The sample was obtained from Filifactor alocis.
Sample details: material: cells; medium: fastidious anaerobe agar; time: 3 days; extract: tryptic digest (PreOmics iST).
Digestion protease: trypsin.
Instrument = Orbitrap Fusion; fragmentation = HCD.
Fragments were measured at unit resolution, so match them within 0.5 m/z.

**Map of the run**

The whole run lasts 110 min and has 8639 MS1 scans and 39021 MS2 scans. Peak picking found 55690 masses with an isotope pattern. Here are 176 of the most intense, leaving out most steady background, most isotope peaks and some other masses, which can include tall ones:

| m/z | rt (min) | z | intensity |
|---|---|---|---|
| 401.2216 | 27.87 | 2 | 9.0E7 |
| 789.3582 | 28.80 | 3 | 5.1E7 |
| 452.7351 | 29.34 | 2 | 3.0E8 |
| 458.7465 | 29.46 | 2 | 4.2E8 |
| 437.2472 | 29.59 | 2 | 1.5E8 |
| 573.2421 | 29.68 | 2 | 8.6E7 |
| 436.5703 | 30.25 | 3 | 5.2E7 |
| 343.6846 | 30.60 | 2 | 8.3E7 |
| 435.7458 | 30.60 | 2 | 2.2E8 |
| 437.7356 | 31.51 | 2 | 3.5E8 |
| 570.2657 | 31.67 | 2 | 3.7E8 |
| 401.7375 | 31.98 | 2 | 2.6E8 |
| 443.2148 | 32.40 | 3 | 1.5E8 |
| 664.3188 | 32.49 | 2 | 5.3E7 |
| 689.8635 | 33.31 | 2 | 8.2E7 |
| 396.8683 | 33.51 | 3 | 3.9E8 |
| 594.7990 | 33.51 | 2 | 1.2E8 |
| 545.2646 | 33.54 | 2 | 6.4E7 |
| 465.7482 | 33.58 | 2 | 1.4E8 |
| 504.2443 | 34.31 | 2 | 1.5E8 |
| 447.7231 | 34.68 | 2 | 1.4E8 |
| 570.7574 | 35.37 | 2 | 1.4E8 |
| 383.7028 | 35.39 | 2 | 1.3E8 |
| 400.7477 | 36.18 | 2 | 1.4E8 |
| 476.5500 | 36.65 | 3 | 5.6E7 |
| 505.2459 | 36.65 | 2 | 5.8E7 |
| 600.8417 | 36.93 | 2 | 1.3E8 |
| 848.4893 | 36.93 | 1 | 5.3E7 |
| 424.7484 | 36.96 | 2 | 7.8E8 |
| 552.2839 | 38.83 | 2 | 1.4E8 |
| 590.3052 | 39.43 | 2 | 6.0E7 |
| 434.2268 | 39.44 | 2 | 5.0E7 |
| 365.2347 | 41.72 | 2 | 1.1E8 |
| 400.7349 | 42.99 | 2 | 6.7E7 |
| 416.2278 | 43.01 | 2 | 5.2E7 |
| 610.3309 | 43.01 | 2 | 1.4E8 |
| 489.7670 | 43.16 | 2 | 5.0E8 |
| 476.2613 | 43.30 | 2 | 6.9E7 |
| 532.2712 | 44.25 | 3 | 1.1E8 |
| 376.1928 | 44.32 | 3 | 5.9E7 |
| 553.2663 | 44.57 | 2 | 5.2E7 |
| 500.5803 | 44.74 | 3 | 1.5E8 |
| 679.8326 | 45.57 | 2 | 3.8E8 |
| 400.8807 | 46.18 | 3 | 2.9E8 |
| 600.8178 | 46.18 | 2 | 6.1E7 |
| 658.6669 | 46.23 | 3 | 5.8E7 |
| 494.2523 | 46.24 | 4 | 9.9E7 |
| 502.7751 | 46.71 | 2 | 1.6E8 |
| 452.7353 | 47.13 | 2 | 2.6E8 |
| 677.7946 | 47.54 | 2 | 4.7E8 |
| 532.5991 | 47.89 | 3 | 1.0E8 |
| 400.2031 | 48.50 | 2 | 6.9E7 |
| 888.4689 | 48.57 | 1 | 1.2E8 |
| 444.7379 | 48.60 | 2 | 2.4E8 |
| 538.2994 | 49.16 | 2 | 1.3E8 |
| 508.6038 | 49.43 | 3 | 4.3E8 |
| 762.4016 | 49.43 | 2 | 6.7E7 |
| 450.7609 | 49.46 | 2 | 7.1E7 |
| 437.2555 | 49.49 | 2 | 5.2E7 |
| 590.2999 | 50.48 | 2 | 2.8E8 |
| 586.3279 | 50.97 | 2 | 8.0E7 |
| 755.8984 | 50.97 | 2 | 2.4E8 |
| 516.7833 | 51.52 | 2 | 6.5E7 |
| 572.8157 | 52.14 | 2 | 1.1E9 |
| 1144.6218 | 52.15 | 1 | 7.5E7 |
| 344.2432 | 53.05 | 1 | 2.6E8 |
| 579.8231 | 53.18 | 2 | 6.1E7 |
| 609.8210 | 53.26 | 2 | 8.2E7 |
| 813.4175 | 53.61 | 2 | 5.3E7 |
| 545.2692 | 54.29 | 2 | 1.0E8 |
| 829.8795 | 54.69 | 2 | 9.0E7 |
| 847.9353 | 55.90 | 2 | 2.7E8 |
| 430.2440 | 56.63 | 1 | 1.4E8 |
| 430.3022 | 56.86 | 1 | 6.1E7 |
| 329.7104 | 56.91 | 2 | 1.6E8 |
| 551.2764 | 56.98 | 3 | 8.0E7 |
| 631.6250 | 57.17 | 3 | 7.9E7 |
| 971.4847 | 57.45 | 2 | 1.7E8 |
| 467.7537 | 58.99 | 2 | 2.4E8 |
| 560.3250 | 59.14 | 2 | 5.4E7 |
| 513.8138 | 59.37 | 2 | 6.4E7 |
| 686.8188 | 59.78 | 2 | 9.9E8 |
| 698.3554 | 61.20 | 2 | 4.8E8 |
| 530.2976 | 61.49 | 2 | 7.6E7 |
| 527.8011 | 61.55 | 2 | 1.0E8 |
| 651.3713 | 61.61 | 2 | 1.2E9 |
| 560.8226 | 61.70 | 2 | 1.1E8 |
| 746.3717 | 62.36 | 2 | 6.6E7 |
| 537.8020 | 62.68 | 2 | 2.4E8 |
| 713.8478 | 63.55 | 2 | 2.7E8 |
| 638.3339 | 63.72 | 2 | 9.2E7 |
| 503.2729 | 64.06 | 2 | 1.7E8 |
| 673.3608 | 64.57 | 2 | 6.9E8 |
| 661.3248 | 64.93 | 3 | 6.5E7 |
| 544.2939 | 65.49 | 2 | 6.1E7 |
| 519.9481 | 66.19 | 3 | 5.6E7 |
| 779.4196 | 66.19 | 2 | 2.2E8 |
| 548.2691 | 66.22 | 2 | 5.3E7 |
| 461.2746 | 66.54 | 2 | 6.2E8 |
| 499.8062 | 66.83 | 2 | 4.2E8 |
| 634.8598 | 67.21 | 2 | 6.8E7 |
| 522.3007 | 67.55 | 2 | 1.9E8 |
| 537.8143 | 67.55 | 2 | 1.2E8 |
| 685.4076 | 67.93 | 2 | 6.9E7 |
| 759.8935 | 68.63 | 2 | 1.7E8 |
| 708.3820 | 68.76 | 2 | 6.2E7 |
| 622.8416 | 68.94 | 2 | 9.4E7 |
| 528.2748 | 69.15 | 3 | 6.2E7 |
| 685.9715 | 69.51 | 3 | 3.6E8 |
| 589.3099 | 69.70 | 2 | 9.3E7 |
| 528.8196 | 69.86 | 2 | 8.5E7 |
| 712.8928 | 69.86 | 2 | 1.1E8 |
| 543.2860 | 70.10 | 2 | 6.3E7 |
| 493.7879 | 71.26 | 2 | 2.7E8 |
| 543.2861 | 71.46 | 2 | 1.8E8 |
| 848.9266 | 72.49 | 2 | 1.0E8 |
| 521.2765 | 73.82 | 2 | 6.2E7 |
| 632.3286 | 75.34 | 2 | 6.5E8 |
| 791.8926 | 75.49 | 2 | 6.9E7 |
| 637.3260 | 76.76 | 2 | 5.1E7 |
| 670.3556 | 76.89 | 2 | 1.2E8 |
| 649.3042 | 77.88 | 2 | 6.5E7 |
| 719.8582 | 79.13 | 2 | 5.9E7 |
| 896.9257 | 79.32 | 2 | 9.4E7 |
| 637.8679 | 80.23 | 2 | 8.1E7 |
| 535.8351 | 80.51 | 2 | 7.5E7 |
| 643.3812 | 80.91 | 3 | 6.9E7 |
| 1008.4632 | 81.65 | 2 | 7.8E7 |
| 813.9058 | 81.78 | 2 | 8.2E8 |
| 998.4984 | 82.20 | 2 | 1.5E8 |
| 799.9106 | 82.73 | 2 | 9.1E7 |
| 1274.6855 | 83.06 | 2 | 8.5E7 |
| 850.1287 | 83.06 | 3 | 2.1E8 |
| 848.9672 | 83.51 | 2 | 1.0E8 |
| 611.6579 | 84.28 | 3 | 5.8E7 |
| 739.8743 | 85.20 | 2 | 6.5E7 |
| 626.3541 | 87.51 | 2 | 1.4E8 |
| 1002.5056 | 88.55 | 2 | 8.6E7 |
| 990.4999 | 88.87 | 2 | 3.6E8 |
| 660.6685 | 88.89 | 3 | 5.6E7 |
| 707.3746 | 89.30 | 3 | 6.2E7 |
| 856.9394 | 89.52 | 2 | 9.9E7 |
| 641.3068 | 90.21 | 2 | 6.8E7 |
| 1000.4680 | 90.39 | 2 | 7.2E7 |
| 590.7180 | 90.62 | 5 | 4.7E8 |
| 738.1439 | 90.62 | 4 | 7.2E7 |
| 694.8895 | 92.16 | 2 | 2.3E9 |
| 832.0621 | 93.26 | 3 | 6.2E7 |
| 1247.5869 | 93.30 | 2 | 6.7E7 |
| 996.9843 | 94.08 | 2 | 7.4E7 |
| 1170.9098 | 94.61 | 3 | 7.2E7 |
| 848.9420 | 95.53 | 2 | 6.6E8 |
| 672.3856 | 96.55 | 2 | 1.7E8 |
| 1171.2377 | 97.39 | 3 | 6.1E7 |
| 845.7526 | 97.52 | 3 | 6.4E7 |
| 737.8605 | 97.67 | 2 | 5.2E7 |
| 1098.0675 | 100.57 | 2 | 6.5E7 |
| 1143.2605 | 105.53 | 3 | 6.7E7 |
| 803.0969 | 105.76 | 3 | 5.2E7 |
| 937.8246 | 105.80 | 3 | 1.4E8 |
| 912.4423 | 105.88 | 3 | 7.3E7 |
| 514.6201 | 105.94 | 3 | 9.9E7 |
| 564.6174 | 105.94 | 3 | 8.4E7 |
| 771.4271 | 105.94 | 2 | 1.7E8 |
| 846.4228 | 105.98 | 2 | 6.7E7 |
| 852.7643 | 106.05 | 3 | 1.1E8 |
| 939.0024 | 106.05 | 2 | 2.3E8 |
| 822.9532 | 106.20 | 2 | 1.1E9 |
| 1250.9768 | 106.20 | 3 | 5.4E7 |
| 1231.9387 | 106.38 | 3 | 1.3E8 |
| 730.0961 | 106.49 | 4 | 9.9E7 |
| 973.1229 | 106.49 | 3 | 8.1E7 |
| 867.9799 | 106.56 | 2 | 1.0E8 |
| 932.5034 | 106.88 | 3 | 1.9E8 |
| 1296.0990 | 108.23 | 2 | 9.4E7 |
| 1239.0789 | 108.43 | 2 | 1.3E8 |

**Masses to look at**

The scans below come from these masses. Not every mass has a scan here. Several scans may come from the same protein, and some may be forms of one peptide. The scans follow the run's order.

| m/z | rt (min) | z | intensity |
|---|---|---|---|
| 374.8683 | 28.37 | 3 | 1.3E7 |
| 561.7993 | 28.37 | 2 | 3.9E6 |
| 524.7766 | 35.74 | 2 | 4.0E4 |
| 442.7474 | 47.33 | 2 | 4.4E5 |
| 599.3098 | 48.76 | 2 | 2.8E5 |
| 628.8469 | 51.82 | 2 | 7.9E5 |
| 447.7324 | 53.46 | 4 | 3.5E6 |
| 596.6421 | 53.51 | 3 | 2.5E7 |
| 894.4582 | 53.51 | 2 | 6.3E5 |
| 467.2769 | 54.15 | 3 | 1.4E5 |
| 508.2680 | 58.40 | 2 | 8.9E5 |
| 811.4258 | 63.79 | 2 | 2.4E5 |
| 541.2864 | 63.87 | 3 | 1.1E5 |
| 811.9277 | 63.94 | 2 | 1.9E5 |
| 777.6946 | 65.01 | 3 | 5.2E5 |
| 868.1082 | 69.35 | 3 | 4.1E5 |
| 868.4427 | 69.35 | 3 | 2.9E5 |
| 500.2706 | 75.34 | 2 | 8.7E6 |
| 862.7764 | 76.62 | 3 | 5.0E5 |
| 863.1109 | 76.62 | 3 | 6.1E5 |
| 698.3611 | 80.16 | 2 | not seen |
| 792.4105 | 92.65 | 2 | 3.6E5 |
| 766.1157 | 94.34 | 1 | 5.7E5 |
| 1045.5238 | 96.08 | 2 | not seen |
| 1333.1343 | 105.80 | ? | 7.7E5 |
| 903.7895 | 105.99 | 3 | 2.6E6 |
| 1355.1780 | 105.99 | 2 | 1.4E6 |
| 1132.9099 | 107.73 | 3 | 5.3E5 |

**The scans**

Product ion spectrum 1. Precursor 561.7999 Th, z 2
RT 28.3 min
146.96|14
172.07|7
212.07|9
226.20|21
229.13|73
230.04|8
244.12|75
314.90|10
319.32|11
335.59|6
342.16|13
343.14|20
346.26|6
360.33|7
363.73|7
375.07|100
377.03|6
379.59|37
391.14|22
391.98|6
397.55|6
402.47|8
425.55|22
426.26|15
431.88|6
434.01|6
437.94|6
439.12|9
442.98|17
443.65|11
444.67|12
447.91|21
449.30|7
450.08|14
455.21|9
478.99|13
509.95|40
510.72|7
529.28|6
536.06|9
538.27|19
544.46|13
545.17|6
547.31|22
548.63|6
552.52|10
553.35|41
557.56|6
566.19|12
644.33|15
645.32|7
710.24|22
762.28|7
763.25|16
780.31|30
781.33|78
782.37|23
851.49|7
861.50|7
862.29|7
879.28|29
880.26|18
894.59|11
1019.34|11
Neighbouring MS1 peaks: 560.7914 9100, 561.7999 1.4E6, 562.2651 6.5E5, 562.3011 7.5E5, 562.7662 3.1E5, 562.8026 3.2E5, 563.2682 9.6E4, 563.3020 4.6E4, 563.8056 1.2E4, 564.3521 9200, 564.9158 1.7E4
Labelled peaks: 781.33 is y(7), 244.12 is y(2), 229.13 is b(2), 780.31 is b(7), 879.28 is b(8), 782.37 is y(7) M+1, 391.14 is y(7)++ or b(7)++, 447.91 is y(8)++, 343.14 is y(3), 880.26 is b(8) M+1, 763.25 is b(7)-NH3, 644.33 is y(6), 146.96 is y(1), 342.16 is b(3), 566.19 is b(5), 894.59 is y(8), 212.07 is b(2)-NH3, 862.29 is b(8)-NH3, 861.50 is b(8)-H2O, 762.28 is b(7)-H2O, 645.32 is y(6) M+1
Best candidate: NNIHSVDVPK - 0.99
Protein: Cell surface protein (HMPREF0389_01230, D6GSZ3)

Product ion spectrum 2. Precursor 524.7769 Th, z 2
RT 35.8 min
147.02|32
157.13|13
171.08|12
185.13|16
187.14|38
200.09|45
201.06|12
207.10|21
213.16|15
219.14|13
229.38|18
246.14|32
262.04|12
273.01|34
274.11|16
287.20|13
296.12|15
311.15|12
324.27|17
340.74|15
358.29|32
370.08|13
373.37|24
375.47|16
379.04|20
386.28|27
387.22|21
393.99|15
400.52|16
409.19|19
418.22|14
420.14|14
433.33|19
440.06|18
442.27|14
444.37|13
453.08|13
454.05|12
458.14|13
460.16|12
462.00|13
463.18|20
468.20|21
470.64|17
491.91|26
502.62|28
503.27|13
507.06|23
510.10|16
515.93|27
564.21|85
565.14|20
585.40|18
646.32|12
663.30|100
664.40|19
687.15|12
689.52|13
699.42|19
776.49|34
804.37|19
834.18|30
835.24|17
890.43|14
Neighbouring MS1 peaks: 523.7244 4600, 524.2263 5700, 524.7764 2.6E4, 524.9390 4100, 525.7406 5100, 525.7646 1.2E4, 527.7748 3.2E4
Labelled peaks: 663.30 is y(6), 564.21 is y(5), 273.01 is b(3), 776.49 is y(7), 147.02 is y(1), 515.93 is p-H2O++, 386.28 is b(4), 507.06 is y(4), 468.20 is b(5)-NH3, 565.14 is y(5) M+1, 379.04 is y(3), 664.40 is y(6) M+1, 890.43 is y(8)
Best candidate: SANIVGQTMK - 0.99
Protein: DNA topoisomerase (ATP-hydrolyzing) (HMPREF0389_00401, D6GS45)

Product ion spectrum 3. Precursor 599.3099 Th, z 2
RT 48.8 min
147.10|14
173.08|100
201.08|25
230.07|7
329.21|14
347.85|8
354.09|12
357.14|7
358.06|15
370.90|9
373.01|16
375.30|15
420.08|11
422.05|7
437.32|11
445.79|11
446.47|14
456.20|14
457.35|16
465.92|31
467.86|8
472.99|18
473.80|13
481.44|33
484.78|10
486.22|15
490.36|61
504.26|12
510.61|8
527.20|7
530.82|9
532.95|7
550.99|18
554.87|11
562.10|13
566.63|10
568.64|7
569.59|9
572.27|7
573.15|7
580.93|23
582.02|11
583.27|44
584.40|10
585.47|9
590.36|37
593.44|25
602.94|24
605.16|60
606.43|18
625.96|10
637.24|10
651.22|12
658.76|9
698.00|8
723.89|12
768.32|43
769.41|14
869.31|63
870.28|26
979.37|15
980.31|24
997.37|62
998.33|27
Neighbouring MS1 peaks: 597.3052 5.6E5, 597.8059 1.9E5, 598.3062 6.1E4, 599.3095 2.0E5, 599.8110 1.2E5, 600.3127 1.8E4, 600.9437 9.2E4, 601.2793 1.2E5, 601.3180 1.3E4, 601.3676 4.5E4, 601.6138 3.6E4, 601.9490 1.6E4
Labelled peaks: 173.08 is a(2), 869.31 is y(7), 997.37 is y(8), 490.36 is y(8)-H2O++, 605.16 is y(5), 768.32 is y(6), 590.36 is p-H2O++, 998.33 is y(8) M+1, 870.28 is y(7) M+1, 201.08 is b(2), 375.30 is y(3), 358.06 is y(3)-NH3, 486.22 is y(4)-H2O, 329.21 is b(3), 769.41 is y(6) M+1, 504.26 is y(4), 357.14 is y(3)-H2O
Best candidate: SIQTYTESIR - 0.99
Protein: GTPase Der (der, D6GPW0)

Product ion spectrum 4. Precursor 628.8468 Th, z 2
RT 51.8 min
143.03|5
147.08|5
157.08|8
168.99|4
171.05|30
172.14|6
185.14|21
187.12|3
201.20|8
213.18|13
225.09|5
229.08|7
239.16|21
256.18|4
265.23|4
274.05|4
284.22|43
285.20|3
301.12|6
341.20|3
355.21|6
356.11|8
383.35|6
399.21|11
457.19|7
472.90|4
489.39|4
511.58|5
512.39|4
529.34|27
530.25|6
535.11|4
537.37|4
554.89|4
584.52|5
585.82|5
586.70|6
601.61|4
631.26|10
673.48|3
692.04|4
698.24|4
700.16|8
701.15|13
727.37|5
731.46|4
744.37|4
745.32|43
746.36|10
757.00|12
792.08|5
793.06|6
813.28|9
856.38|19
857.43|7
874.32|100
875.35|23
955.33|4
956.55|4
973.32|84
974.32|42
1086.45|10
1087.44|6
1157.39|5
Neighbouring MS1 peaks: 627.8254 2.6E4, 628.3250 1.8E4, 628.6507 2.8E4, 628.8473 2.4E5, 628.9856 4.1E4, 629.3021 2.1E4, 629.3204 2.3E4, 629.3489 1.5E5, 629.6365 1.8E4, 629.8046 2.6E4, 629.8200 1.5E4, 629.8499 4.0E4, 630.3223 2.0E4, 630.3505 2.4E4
Labelled peaks: 874.32 is y(8), 973.32 is y(9), 745.32 is y(7), 284.22 is b(3), 974.32 is y(9) M+1, 171.05 is b(2), 529.34 is y(5), 875.35 is y(8) M+1, 856.38 is y(8)-H2O, 1086.45 is y(10), 746.36 is y(7) M+1, 157.08 is y(1)-H2O, 355.21 is a(4), 530.25 is y(5) M+1, 1087.44 is y(10) M+1, 383.35 is b(4), 727.37 is y(7)-H2O, 143.03 is a(2), 256.18 is a(3)
Best candidate: VAIVEDTPGVTR - 0.99
Protein: GTPase Der (der, D6GPW0)

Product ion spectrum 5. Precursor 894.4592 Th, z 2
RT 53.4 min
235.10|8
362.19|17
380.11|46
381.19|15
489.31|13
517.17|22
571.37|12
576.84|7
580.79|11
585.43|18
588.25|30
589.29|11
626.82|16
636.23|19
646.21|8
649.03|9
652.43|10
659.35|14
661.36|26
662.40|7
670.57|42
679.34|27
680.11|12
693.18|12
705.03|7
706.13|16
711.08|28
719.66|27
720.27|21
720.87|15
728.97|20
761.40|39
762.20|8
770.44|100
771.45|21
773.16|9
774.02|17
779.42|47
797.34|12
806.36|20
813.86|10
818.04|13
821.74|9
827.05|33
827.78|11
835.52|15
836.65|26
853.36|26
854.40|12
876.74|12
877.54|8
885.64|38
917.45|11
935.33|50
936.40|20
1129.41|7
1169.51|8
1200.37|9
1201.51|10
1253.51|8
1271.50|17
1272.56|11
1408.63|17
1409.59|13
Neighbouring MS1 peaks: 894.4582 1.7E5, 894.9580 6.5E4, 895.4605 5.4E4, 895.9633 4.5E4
Labelled peaks: 770.44 is b(14)-H2O++, 935.33 is b(8), 779.42 is b(14)++, 380.11 is b(3), 885.64 is p-H2O++, 588.25 is b(5), 679.34 is b(12)++, 853.36 is y(8), 517.17 is b(4), 728.97 is b(13)++, 936.40 is b(8) M+1, 806.36 is b(7), 636.23 is y(12)++ or b(11)++, 585.43 is b(10)++, 1271.50 is y(12), 1408.63 is y(13), 362.19 is b(3)-H2O, 381.19 is b(3) M+1, 659.35 is b(6), 1409.59 is y(13) M+1, 854.40 is y(8) M+1, 589.29 is b(5) M+1, 1272.56 is y(12) M+1, 1169.51 is b(10), 1129.41 is y(10), 705.03 is y(13)++
Best candidate: ELHHAAFEPHTSVTLV - 0.99
Protein: Cell surface protein (HMPREF0389_01230, D6GSZ3)

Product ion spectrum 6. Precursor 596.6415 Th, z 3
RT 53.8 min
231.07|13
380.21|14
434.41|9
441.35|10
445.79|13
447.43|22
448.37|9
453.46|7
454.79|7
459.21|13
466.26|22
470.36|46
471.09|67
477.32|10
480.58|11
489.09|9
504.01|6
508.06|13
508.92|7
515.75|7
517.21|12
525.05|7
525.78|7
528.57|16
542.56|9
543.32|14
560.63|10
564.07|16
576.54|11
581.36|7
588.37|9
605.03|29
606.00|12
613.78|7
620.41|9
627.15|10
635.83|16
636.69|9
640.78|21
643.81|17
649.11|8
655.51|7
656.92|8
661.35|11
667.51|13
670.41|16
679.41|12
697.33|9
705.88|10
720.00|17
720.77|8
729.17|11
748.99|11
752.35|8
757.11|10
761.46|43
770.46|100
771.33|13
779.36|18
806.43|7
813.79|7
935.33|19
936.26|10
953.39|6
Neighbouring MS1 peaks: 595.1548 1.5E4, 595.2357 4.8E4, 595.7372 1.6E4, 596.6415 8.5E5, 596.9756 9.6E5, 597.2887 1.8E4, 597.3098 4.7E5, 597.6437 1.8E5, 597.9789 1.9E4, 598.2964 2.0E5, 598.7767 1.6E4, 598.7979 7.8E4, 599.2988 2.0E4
The same neutral mass as scan 5, at another charge and at about the same time. The peaks in common include scan 5's b(3), b(4), b(5), b(7), b(8), b(12)++, b(13)++ and b(14)++.
Labelled peaks: 770.46 is b(14)-H2O++, 470.36 is y(13)+++, 935.33 is b(8), 779.36 is b(14)++, 720.00 is b(13)-H2O++, 635.83 is b(11)++, 380.21 is b(3), 231.07 is y(2), 517.21 is b(4), 679.41 is b(12)++, 729.17 is b(13)++, 936.26 is b(8) M+1, 588.37 is b(5), 806.43 is b(7)
Best candidate: ELHHAAFEPHTSVTLV - 0.98
Protein: Cell surface protein (HMPREF0389_01230, D6GSZ3)

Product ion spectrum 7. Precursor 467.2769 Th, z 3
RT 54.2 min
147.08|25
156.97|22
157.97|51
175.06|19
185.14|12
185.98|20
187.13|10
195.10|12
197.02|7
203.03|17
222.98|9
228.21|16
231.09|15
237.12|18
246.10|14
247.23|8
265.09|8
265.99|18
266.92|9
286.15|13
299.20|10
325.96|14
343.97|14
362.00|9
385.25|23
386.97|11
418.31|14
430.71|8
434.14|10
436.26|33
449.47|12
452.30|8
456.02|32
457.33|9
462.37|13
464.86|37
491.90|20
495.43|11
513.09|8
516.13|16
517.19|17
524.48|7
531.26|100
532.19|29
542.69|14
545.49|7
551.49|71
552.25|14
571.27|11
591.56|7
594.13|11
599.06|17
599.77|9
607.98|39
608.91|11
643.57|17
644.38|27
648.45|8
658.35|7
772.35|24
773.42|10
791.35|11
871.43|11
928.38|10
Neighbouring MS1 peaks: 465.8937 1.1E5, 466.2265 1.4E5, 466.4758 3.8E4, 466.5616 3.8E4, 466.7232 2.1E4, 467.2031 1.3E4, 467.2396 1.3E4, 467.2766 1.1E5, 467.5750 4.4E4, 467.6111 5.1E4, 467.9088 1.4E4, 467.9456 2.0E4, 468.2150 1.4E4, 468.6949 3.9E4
Labelled peaks: 531.26 is y(5), 551.49 is y(10)++, 157.97 is a(2), 607.98 is y(11)++, 436.26 is y(8)++, 532.19 is y(5) M+1, 644.38 is y(6), 147.08 is y(1), 772.35 is y(7), 185.98 is b(2), 643.57 is y(12)++, 246.10 is y(2), 871.43 is y(8), 386.97 is y(7)++, 434.14 is y(4), 299.20 is b(3), 773.42 is y(7) M+1, 265.09 is b(5)++
Best candidate: NALTEVKIPSTVK - 0.99
Protein: Cell surface protein (HMPREF0389_01230, D6GSZ3)

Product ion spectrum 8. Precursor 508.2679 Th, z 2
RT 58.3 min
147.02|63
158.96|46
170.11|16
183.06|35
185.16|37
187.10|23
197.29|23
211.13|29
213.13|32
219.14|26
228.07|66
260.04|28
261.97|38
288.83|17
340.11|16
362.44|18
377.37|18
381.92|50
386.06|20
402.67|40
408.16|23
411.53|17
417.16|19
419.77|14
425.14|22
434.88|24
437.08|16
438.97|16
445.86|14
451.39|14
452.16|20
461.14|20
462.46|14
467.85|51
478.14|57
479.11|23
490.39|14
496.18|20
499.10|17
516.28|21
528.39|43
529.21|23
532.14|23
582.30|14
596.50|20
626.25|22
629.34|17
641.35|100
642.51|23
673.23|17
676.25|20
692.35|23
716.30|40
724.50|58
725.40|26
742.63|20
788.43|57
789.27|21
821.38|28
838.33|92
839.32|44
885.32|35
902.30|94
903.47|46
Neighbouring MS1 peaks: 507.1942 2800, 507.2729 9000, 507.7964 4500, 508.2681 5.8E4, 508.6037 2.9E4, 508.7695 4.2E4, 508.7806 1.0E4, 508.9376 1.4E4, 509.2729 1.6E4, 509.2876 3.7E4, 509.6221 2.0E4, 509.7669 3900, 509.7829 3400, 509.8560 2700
Labelled peaks: 641.35 is y(5), 902.30 is y(7), 228.07 is b(2), 147.02 is y(1), 788.43 is y(6), 478.14 is y(4), 903.47 is y(7) M+1, 211.13 is b(2)-NH3, 260.04 is y(2), 642.51 is y(5) M+1, 479.11 is y(4) M+1, 789.27 is y(6) M+1, 499.10 is p-H2O++
Best candidate: INM[Oxidation]YAFLK - 0.99
Protein: Cell surface protein (HMPREF0389_01230, D6GSZ3)

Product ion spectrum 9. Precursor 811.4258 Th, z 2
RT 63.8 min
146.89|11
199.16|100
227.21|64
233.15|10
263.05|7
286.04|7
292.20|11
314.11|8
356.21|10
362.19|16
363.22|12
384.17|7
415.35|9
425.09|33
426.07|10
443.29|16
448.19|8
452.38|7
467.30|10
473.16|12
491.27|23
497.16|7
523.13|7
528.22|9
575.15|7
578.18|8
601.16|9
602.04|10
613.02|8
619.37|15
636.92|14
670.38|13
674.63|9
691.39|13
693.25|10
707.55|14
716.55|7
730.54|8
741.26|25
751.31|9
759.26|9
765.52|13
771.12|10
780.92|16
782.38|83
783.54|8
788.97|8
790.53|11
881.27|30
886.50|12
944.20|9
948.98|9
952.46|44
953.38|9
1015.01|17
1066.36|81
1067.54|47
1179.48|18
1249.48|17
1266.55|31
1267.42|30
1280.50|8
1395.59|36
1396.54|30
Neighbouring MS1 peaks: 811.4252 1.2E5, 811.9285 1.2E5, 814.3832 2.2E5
Labelled peaks: 199.16 is a(2), 782.38 is y(6), 1066.36 is y(9), 227.21 is b(2), 1067.54 is y(9) M+1, 952.46 is y(8), 1395.59 is y(12), 425.09 is b(4)-H2O, 1266.55 is y(11), 1396.54 is y(12) M+1, 1267.42 is y(11) M+1, 881.27 is y(7), 741.26 is b(7), 491.27 is y(4), 1179.48 is y(10), 443.29 is b(4), 362.19 is y(3), 619.37 is y(5), 670.38 is b(6), 473.16 is y(4)-H2O, 146.89 is y(1), 356.21 is b(3), 426.07 is b(4)-H2O M+1, 415.35 is a(4), 953.38 is y(8) M+1, 528.22 is a(5), 783.54 is y(6) M+1
Best candidate: IIESINAVYQESQK - 0.99
Protein: GTPase Der (der, D6GPW0)

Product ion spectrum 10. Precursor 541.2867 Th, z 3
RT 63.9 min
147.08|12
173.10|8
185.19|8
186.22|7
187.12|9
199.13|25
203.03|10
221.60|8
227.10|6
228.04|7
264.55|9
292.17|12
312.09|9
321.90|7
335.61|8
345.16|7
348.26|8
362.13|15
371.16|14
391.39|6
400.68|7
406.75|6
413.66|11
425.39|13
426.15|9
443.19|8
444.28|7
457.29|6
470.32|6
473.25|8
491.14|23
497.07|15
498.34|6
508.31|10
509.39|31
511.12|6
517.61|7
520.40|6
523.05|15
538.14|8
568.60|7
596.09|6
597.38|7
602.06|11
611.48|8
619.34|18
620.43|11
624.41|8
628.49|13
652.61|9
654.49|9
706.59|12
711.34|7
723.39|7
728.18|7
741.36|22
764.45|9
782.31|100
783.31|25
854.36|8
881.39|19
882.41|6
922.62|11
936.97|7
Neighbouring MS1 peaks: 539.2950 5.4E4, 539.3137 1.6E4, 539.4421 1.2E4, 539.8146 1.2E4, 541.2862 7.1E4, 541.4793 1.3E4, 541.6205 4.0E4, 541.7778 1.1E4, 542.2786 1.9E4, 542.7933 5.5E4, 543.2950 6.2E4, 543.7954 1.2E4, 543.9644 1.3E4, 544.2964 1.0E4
The same neutral mass as scan 9, at another charge and at about the same time. Recurring here: that scan's b(4), b(7), y(1), y(3), y(4), y(5), y(6) and y(7).
Labelled peaks: 782.31 is y(6), 199.13 is a(2), 783.31 is y(6) M+1, 491.14 is y(4), 741.36 is b(7), 881.39 is y(7), 619.34 is y(5), 362.13 is y(3), 371.16 is b(7)++, 147.08 is y(1), 443.19 is b(4), 473.25 is y(4)-H2O, 345.16 is y(3)-NH3, 723.39 is b(7)-H2O, 227.10 is b(2), 882.41 is y(7) M+1
Best candidate: IIESINAVYQESQK - 0.99
Protein: GTPase Der (der, D6GPW0)

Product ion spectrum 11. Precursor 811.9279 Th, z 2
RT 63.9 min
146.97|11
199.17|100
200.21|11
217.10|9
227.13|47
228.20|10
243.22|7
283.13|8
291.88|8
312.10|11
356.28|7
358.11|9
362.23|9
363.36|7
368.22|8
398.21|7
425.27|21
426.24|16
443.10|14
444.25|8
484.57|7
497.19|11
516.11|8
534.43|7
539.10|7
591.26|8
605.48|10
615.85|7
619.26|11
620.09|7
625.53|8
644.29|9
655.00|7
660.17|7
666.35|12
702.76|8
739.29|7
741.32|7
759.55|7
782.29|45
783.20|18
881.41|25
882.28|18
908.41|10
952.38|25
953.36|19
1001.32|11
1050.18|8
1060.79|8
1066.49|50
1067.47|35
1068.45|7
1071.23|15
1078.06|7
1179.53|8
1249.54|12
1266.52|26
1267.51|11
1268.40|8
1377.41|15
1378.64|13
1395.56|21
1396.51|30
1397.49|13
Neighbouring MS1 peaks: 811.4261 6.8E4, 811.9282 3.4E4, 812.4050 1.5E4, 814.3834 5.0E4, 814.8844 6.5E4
Labelled peaks: 199.17 is a(2), 1066.49 is y(9), 227.13 is b(2), 782.29 is y(6), 1067.47 is y(9) M+1, 1266.52 is y(11), 881.41 is y(7), 952.38 is y(8), 425.27 is b(4)-H2O, 1395.56 is y(12), 953.36 is y(8) M+1, 882.28 is y(7) M+1, 783.20 is y(6) M+1, 443.10 is b(4), 1249.54 is y(11)-NH3, 619.26 is y(5), 1267.51 is y(11) M+1, 146.97 is y(1), 362.23 is y(3), 1179.53 is y(10), 741.32 is b(7), 356.28 is b(3)
Best candidate: IIESINAVYQESQK isolated at M+1 - 0.99
Protein: GTPase Der (der, D6GPW0)

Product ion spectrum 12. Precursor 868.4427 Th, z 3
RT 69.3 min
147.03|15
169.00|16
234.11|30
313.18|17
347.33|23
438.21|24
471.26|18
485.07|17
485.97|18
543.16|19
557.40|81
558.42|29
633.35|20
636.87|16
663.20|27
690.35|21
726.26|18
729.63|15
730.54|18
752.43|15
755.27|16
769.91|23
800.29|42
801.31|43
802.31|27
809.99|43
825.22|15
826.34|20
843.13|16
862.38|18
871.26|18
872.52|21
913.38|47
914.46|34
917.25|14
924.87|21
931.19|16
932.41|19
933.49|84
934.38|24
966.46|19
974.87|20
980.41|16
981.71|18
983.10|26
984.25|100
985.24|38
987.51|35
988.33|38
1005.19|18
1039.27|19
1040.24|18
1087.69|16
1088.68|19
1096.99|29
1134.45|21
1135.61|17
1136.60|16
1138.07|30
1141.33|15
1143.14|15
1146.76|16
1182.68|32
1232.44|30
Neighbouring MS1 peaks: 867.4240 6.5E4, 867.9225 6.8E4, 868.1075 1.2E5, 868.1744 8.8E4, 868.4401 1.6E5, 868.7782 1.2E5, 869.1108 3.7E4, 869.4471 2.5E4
Labelled peaks: 557.40 is y(5), 913.38 is b(8), 809.99 is y(16)++, 800.29 is b(7), 987.51 is y(9), 914.46 is b(8) M+1, 234.11 is y(2), 558.42 is y(5) M+1, 347.33 is y(3), 872.52 is y(8), 690.35 is b(14)-H2O++, 1134.45 is y(10), 966.46 is b(9)-H2O, 471.26 is b(4), 862.38 is p-H2O+++, 1135.61 is y(10) M+1, 147.03 is y(1)
Best candidate: YIGHEEAIAPSGATAM[Oxidation]DTTLPIISK isolated at M+1 - 0.99
Protein: Uncharacterized protein (HMPREF0389_01307, D6GT69)

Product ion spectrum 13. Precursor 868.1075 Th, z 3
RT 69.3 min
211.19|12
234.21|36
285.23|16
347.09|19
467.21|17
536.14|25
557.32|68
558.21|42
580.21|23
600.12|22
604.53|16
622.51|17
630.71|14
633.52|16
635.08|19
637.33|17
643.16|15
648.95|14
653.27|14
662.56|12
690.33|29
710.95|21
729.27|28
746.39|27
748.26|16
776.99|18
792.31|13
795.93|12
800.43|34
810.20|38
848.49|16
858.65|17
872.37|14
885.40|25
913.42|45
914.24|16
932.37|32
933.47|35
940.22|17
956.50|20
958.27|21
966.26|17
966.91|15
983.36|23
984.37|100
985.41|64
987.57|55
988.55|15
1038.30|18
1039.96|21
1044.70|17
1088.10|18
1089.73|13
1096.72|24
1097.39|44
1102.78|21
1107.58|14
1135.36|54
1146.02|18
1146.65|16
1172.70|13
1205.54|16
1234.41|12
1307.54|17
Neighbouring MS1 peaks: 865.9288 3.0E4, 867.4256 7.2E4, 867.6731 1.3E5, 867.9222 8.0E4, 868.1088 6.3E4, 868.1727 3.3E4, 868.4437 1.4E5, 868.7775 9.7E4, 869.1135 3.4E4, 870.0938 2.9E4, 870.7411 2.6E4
Labelled peaks: 984.37 is b(9), 557.32 is y(5), 985.41 is b(9) M+1, 987.57 is y(9), 1135.36 is y(22)++, 913.42 is b(8), 810.20 is y(16)++, 234.21 is y(2), 800.43 is b(7), 690.33 is b(14)-H2O++, 729.27 is b(6), 885.40 is a(8), 600.12 is b(5), 956.50 is a(9), 347.09 is y(3), 1205.54 is y(11), 914.24 is b(8) M+1, 966.91 is b(19)++, 988.55 is y(9) M+1, 872.37 is y(8), 648.95 is b(13)++
Best candidate: YIGHEEAIAPSGATAM[Oxidation]DTTLPIISK - 0.99
Protein: Uncharacterized protein (HMPREF0389_01307, D6GT69)

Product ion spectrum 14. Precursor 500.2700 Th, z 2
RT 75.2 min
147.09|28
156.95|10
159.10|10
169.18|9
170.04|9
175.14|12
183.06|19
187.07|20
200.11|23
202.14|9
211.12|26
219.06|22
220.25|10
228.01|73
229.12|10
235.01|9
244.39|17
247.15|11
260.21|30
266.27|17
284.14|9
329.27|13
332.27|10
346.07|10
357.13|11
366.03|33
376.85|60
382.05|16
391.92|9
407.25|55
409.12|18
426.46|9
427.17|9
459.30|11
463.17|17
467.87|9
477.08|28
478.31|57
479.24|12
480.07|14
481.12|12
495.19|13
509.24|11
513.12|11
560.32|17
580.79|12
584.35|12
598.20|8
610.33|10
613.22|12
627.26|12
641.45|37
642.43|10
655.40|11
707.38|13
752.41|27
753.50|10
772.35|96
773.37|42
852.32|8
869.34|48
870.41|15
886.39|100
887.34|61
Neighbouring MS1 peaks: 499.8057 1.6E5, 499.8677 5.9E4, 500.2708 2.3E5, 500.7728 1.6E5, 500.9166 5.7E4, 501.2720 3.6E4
Against scan 8, the neutral mass is about 16.00 Da lighter. The peaks in common include scan 8's b(2), y(1), y(2), y(4) and y(5). Moved by the same mass: that scan's y(6) to 772.35, y(7) to 886.39.
Labelled peaks: 886.39 is y(7), 772.35 is y(6), 228.01 is b(2), 887.34 is y(7) M+1, 478.31 is y(4), 407.25 is y(3), 773.37 is y(6) M+1, 641.45 is y(5), 260.21 is y(2), 147.09 is y(1), 211.12 is b(2)-NH3, 200.11 is a(2), 479.24 is y(4) M+1, 642.43 is y(5) M+1
Best candidate: INMYAFLK - 0.99
Protein: Cell surface protein (HMPREF0389_01230, D6GSZ3)

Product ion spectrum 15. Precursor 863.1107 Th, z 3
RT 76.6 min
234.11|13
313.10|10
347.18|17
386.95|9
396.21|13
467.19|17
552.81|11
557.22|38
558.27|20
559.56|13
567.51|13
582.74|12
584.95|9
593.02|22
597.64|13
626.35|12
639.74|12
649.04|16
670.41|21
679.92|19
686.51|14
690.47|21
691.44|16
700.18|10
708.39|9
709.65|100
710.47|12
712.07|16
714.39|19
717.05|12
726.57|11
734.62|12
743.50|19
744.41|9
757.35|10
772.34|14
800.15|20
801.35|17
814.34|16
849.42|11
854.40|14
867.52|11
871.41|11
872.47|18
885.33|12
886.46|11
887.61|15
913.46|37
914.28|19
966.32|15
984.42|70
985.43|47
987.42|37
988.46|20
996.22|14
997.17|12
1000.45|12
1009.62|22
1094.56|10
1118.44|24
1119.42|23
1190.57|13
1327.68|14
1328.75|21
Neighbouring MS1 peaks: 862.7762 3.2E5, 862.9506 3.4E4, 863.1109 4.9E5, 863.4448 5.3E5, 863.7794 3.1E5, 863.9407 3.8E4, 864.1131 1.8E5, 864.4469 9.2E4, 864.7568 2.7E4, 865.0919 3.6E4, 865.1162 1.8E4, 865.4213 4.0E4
Labelled peaks: 709.65 is y(14)++, 984.42 is b(9), 985.43 is b(9) M+1, 557.22 is y(5), 987.42 is y(9), 913.46 is b(8), 1118.44 is y(10), 690.47 is b(14)-H2O++, 670.41 is y(6), 988.46 is y(9) M+1, 800.15 is b(7) or b(16)++, 914.28 is b(8) M+1, 872.47 is y(8), 347.18 is y(3), 649.04 is b(13)++, 966.32 is b(9)-H2O, 854.40 is y(8)-H2O, 772.34 is a(7), 234.11 is y(2), 584.95 is b(11)++
Best candidate: YIGHEEAIAPSGATAMDTTLPIISK isolated at M+1 - 0.99
Protein: Uncharacterized protein (HMPREF0389_01307, D6GT69)

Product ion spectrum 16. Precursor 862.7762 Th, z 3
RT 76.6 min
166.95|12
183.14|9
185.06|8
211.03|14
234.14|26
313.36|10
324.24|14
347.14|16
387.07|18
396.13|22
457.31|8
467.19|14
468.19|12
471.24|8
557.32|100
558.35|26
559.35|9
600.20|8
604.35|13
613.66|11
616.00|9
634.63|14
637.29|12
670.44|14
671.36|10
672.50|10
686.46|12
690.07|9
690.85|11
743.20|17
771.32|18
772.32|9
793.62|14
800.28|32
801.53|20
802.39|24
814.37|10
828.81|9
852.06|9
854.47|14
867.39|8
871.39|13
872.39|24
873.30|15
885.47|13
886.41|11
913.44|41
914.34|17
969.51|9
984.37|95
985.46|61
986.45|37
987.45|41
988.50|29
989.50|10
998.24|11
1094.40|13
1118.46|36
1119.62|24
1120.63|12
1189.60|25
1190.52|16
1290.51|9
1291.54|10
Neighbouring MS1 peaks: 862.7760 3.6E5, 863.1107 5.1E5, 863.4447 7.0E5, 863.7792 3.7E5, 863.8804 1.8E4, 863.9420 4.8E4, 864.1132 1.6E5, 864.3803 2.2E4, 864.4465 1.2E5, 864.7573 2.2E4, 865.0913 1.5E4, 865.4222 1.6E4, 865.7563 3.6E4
Compared with scan 13, this peptide measures about 15.99 Da lighter. The peaks in common include scan 13's b(5), b(8), b(9), y(2), y(3), y(5), y(8) and y(9). Moved by the same mass: scan 13's y(11) to 1189.60.
Labelled peaks: 557.32 is y(5), 984.37 is b(9), 985.46 is b(9) M+1, 913.44 is b(8), 987.45 is y(9), 1118.46 is y(10), 800.28 is b(7) or b(16)++, 988.50 is y(9) M+1, 234.14 is y(2), 558.35 is y(5) M+1, 1189.60 is y(11), 872.39 is y(8), 802.39 is y(16)++ or y(24)-H2O+++, 1119.62 is y(10) M+1, 771.32 is y(7), 914.34 is b(8) M+1, 1190.52 is y(11) M+1, 347.14 is y(3), 873.30 is y(8) M+1, 670.44 is y(6), 854.47 is y(8)-H2O, 604.35 is b(12)-H2O++, 969.51 is y(9)-H2O, 1290.51 is y(12), 471.24 is b(4), 457.31 is b(8)++, 600.20 is b(5)
Best candidate: YIGHEEAIAPSGATAMDTTLPIISK - 0.99
Protein: Uncharacterized protein (HMPREF0389_01307, D6GT69)

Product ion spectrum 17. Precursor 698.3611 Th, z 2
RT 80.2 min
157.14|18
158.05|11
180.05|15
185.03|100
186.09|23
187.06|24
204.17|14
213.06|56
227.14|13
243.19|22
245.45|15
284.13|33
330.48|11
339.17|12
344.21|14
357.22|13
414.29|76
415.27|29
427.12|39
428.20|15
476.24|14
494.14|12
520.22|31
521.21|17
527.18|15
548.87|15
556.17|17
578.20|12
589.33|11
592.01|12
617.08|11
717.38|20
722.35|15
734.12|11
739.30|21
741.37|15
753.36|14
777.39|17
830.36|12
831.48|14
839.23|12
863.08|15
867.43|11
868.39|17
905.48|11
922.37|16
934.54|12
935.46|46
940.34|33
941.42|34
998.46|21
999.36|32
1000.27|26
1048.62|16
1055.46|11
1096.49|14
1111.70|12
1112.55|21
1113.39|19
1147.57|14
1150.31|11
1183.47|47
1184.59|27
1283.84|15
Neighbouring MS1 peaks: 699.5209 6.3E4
Labelled peaks: -
Best candidate: no peptide assigned

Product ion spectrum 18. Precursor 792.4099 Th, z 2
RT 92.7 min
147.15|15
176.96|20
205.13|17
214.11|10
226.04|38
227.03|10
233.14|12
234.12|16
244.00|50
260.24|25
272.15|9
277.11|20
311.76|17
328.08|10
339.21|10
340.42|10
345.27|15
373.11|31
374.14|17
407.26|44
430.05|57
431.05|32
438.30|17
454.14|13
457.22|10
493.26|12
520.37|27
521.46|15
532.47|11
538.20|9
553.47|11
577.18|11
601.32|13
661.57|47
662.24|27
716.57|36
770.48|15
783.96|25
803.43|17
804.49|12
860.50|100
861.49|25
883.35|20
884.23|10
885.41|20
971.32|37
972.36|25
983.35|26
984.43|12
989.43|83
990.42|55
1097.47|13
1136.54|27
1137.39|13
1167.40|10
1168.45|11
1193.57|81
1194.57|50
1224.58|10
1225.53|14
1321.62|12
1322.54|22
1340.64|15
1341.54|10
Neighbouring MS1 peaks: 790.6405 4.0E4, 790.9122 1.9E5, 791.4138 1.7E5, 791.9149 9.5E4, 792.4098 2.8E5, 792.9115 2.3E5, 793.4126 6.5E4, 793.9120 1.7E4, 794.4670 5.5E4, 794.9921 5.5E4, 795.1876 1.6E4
Labelled peaks: 860.50 is y(8), 989.43 is y(9), 1193.57 is y(11), 430.05 is b(4)-H2O, 990.42 is y(9) M+1, 1194.57 is y(11) M+1, 244.00 is b(2), 407.26 is y(3), 226.04 is b(2)-H2O, 716.57 is y(6), 373.11 is b(3)-H2O, 520.37 is y(4), 1136.54 is y(10), 861.49 is y(8) M+1, 260.24 is y(2), 803.43 is y(7), 147.15 is y(1), 1340.64 is y(12), 1137.39 is y(10) M+1, 601.32 is y(5)-H2O, 577.18 is b(5)-H2O, 1341.54 is y(12) M+1
Best candidate: ENFGFEGSPVIFLK - 0.99
Protein: GTPase Der (der, D6GPW0)

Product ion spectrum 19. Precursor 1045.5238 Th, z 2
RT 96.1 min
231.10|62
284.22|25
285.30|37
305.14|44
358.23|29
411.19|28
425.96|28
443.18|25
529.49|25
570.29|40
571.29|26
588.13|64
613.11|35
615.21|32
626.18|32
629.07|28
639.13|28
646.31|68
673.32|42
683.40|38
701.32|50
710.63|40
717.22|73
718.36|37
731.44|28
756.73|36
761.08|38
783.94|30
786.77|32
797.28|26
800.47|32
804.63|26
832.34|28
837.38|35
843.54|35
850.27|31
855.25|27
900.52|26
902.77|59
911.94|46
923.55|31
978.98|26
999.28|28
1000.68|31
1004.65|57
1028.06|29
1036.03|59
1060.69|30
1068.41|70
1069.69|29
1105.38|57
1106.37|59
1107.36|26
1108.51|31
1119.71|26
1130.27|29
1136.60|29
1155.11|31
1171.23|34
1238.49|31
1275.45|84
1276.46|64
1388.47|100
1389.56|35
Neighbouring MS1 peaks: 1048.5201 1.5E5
Labelled peaks: -
Best candidate: unassigned

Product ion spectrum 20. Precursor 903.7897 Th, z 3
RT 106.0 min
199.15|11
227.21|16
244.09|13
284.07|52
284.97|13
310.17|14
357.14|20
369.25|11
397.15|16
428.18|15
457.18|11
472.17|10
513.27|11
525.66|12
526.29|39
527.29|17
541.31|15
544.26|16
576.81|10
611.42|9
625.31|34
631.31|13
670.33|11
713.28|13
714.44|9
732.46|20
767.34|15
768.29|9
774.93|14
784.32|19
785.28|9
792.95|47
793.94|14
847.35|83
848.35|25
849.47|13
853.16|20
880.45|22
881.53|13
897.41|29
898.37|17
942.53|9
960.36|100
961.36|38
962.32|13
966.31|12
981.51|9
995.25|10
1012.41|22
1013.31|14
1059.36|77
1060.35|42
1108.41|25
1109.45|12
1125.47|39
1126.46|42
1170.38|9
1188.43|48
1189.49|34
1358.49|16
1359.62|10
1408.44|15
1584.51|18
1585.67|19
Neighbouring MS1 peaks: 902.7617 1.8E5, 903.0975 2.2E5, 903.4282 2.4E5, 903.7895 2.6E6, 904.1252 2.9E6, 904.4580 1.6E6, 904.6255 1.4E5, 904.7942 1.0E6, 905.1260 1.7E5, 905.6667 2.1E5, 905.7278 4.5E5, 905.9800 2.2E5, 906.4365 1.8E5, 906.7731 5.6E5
Labelled peaks: 960.36 is y(8), 847.35 is y(7), 1059.36 is y(9), 1188.43 is y(10), 792.95 is y(14)++, 1060.35 is y(9) M+1, 1125.47 is b(10), 961.36 is y(8) M+1, 1189.49 is y(10) M+1, 897.41 is b(8), 848.35 is y(7) M+1, 1108.41 is b(10)-NH3, 1012.41 is b(9), 784.32 is b(7), 898.37 is b(8) M+1, 1358.49 is y(12), 544.26 is y(4), 428.18 is b(4), 767.34 is b(7)-NH3, 541.31 is b(5), 310.17 is y(2), 1013.31 is b(9) M+1, 631.31 is y(5), 1109.45 is b(10)-NH3 M+1, 457.18 is y(3), 670.33 is b(6), 1359.62 is y(12) M+1, 785.28 is b(7) M+1, 768.29 is b(7)-NH3 M+1
Best candidate: ALNELENIDLPEGLEVIDTSSFYK - 0.99
Protein: Cell surface protein (HMPREF0389_01230, D6GSZ3)

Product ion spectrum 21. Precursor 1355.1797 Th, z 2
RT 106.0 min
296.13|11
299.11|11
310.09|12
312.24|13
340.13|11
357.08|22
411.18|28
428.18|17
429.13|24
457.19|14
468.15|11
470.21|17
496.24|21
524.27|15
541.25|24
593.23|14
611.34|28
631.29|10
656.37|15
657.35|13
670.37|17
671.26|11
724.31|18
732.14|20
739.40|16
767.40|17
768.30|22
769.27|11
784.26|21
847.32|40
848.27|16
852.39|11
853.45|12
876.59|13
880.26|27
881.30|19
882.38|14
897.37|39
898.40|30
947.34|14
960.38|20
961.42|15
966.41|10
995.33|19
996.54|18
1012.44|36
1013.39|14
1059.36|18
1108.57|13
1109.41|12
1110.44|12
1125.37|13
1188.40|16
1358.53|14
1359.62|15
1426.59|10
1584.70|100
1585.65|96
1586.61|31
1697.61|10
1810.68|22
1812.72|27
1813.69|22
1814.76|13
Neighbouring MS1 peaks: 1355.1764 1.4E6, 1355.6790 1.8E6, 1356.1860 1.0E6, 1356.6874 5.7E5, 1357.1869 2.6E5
The same neutral mass as scan 20, at another charge and at about the same time. The peaks in common include scan 20's y(2), y(3), y(5), y(7), y(8), y(9), y(10) and y(12).
Labelled peaks: 1584.70 is y(14), 1585.65 is y(14) M+1, 847.32 is y(7), 897.37 is b(8), 1012.44 is b(9), 411.18 is b(4)-NH3, 880.26 is b(8)-NH3, 1812.72 is y(16), 541.25 is b(5), 1813.69 is y(16) M+1, 784.26 is b(7), 960.38 is y(8), 732.14 is y(6), 995.33 is b(9)-NH3, 881.30 is b(8)-NH3 M+1, 1059.36 is y(9), 670.37 is b(6), 767.40 is b(7)-NH3, 428.18 is b(4), 1188.40 is y(10), 848.27 is y(7) M+1, 961.42 is y(8) M+1, 524.27 is b(5)-NH3, 457.19 is y(3), 1358.53 is y(12), 1013.39 is b(9) M+1, 1125.37 is b(10), 1108.57 is b(10)-NH3, 310.09 is y(2), 299.11 is b(3), 631.29 is y(5)
Best candidate: ALNELENIDLPEGLEVIDTSSFYK - 0.99
Protein: Cell surface protein (HMPREF0389_01230, D6GSZ3)

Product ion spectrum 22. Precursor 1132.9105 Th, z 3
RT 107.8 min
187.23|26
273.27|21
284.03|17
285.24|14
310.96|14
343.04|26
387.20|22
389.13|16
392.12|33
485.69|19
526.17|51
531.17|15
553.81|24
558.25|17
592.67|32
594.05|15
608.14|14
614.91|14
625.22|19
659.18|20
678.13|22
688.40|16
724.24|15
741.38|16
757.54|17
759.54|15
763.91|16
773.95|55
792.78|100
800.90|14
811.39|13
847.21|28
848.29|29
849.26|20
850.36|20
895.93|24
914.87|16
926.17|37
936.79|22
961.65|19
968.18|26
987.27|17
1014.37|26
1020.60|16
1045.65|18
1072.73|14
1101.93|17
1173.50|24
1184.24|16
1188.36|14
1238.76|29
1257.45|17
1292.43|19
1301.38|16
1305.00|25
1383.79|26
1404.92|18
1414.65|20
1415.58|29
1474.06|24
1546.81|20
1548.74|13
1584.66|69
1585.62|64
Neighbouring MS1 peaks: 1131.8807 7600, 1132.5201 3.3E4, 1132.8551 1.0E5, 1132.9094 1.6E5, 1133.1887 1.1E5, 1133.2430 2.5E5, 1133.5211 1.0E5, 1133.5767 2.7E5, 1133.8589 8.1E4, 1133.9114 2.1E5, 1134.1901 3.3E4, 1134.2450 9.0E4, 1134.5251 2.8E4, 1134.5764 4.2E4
Labelled peaks: 792.78 is b(15)++, 1584.66 is y(14) or b(15), 526.17 is y(4)-H2O, 847.21 is y(7), 1383.79 is b(26)++, 1301.38 is y(11), 688.40 is b(7), 1020.60 is y(18)++, 1188.36 is y(10)
Best candidate: TIAPSAFALNELENIDLPEGLEVIDTSSFYK - 0.90
Protein: Cell surface protein (HMPREF0389_01230, D6GSZ3)

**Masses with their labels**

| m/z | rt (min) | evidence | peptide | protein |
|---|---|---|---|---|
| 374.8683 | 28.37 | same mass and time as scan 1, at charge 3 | NNIHSVDVPK | Cell surface protein (D6GSZ3) |
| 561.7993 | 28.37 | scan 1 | NNIHSVDVPK | Cell surface protein (D6GSZ3) |
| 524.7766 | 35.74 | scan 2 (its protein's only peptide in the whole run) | SANIVGQTMK | DNA topoisomerase (ATP-hydrolyzing) (D6GS45) (rests on one peptide) |
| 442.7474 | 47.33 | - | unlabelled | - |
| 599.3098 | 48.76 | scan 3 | SIQTYTESIR | der |
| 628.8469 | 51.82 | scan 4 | VAIVEDTPGVTR | der |
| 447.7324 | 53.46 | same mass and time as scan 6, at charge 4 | ELHHAAFEPHTSVTLV | Cell surface protein (D6GSZ3) |
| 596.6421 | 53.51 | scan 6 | ELHHAAFEPHTSVTLV | Cell surface protein (D6GSZ3) |
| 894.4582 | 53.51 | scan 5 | ELHHAAFEPHTSVTLV | Cell surface protein (D6GSZ3) |
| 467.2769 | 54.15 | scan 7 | NALTEVKIPSTVK | Cell surface protein (D6GSZ3) |
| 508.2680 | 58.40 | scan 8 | INM[Oxidation]YAFLK | Cell surface protein (D6GSZ3) |
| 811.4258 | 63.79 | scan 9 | IIESINAVYQESQK | der |
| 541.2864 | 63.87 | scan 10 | IIESINAVYQESQK | der |
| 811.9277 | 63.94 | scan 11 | IIESINAVYQESQK isolated at M+1 | der |
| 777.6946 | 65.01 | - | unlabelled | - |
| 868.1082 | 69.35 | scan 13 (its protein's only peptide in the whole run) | YIGHEEAIAPSGATAM[Oxidation]DTTLPIISK | Uncharacterized protein (D6GT69) (rests on one peptide) |
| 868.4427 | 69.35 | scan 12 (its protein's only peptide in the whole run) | YIGHEEAIAPSGATAM[Oxidation]DTTLPIISK isolated at M+1 | Uncharacterized protein (D6GT69) (rests on one peptide) |
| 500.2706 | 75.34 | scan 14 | INMYAFLK | Cell surface protein (D6GSZ3) |
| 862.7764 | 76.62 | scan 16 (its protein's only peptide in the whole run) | YIGHEEAIAPSGATAMDTTLPIISK | Uncharacterized protein (D6GT69) (rests on one peptide) |
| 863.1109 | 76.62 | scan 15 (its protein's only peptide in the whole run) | YIGHEEAIAPSGATAMDTTLPIISK isolated at M+1 | Uncharacterized protein (D6GT69) (rests on one peptide) |
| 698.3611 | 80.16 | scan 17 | unlabelled | - |
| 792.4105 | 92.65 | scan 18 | ENFGFEGSPVIFLK | der |
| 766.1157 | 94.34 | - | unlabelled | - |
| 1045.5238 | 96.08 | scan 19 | unlabelled | - |
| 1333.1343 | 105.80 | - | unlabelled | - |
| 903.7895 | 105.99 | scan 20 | ALNELENIDLPEGLEVIDTSSFYK | Cell surface protein (D6GSZ3) |
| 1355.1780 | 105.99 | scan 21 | ALNELENIDLPEGLEVIDTSSFYK | Cell surface protein (D6GSZ3) |
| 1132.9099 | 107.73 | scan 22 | TIAPSAFALNELENIDLPEGLEVIDTSSFYK | Cell surface protein (D6GSZ3) |

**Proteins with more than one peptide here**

- Scans 1, 5, 6, 7, 8, 14, 20, 21 and 22: 6 peptides of Cell surface protein (HMPREF0389_01230, D6GSZ3). These scans cover residues 116-159, 161-178 and 182-197 of its 197 residues.
- Scans 3, 4, 9, 10, 11 and 18: 4 peptides of GTPase Der (der, D6GPW0). These scans cover residues 27-38, 305-314, 339-352 and 419-432 of its 437 residues.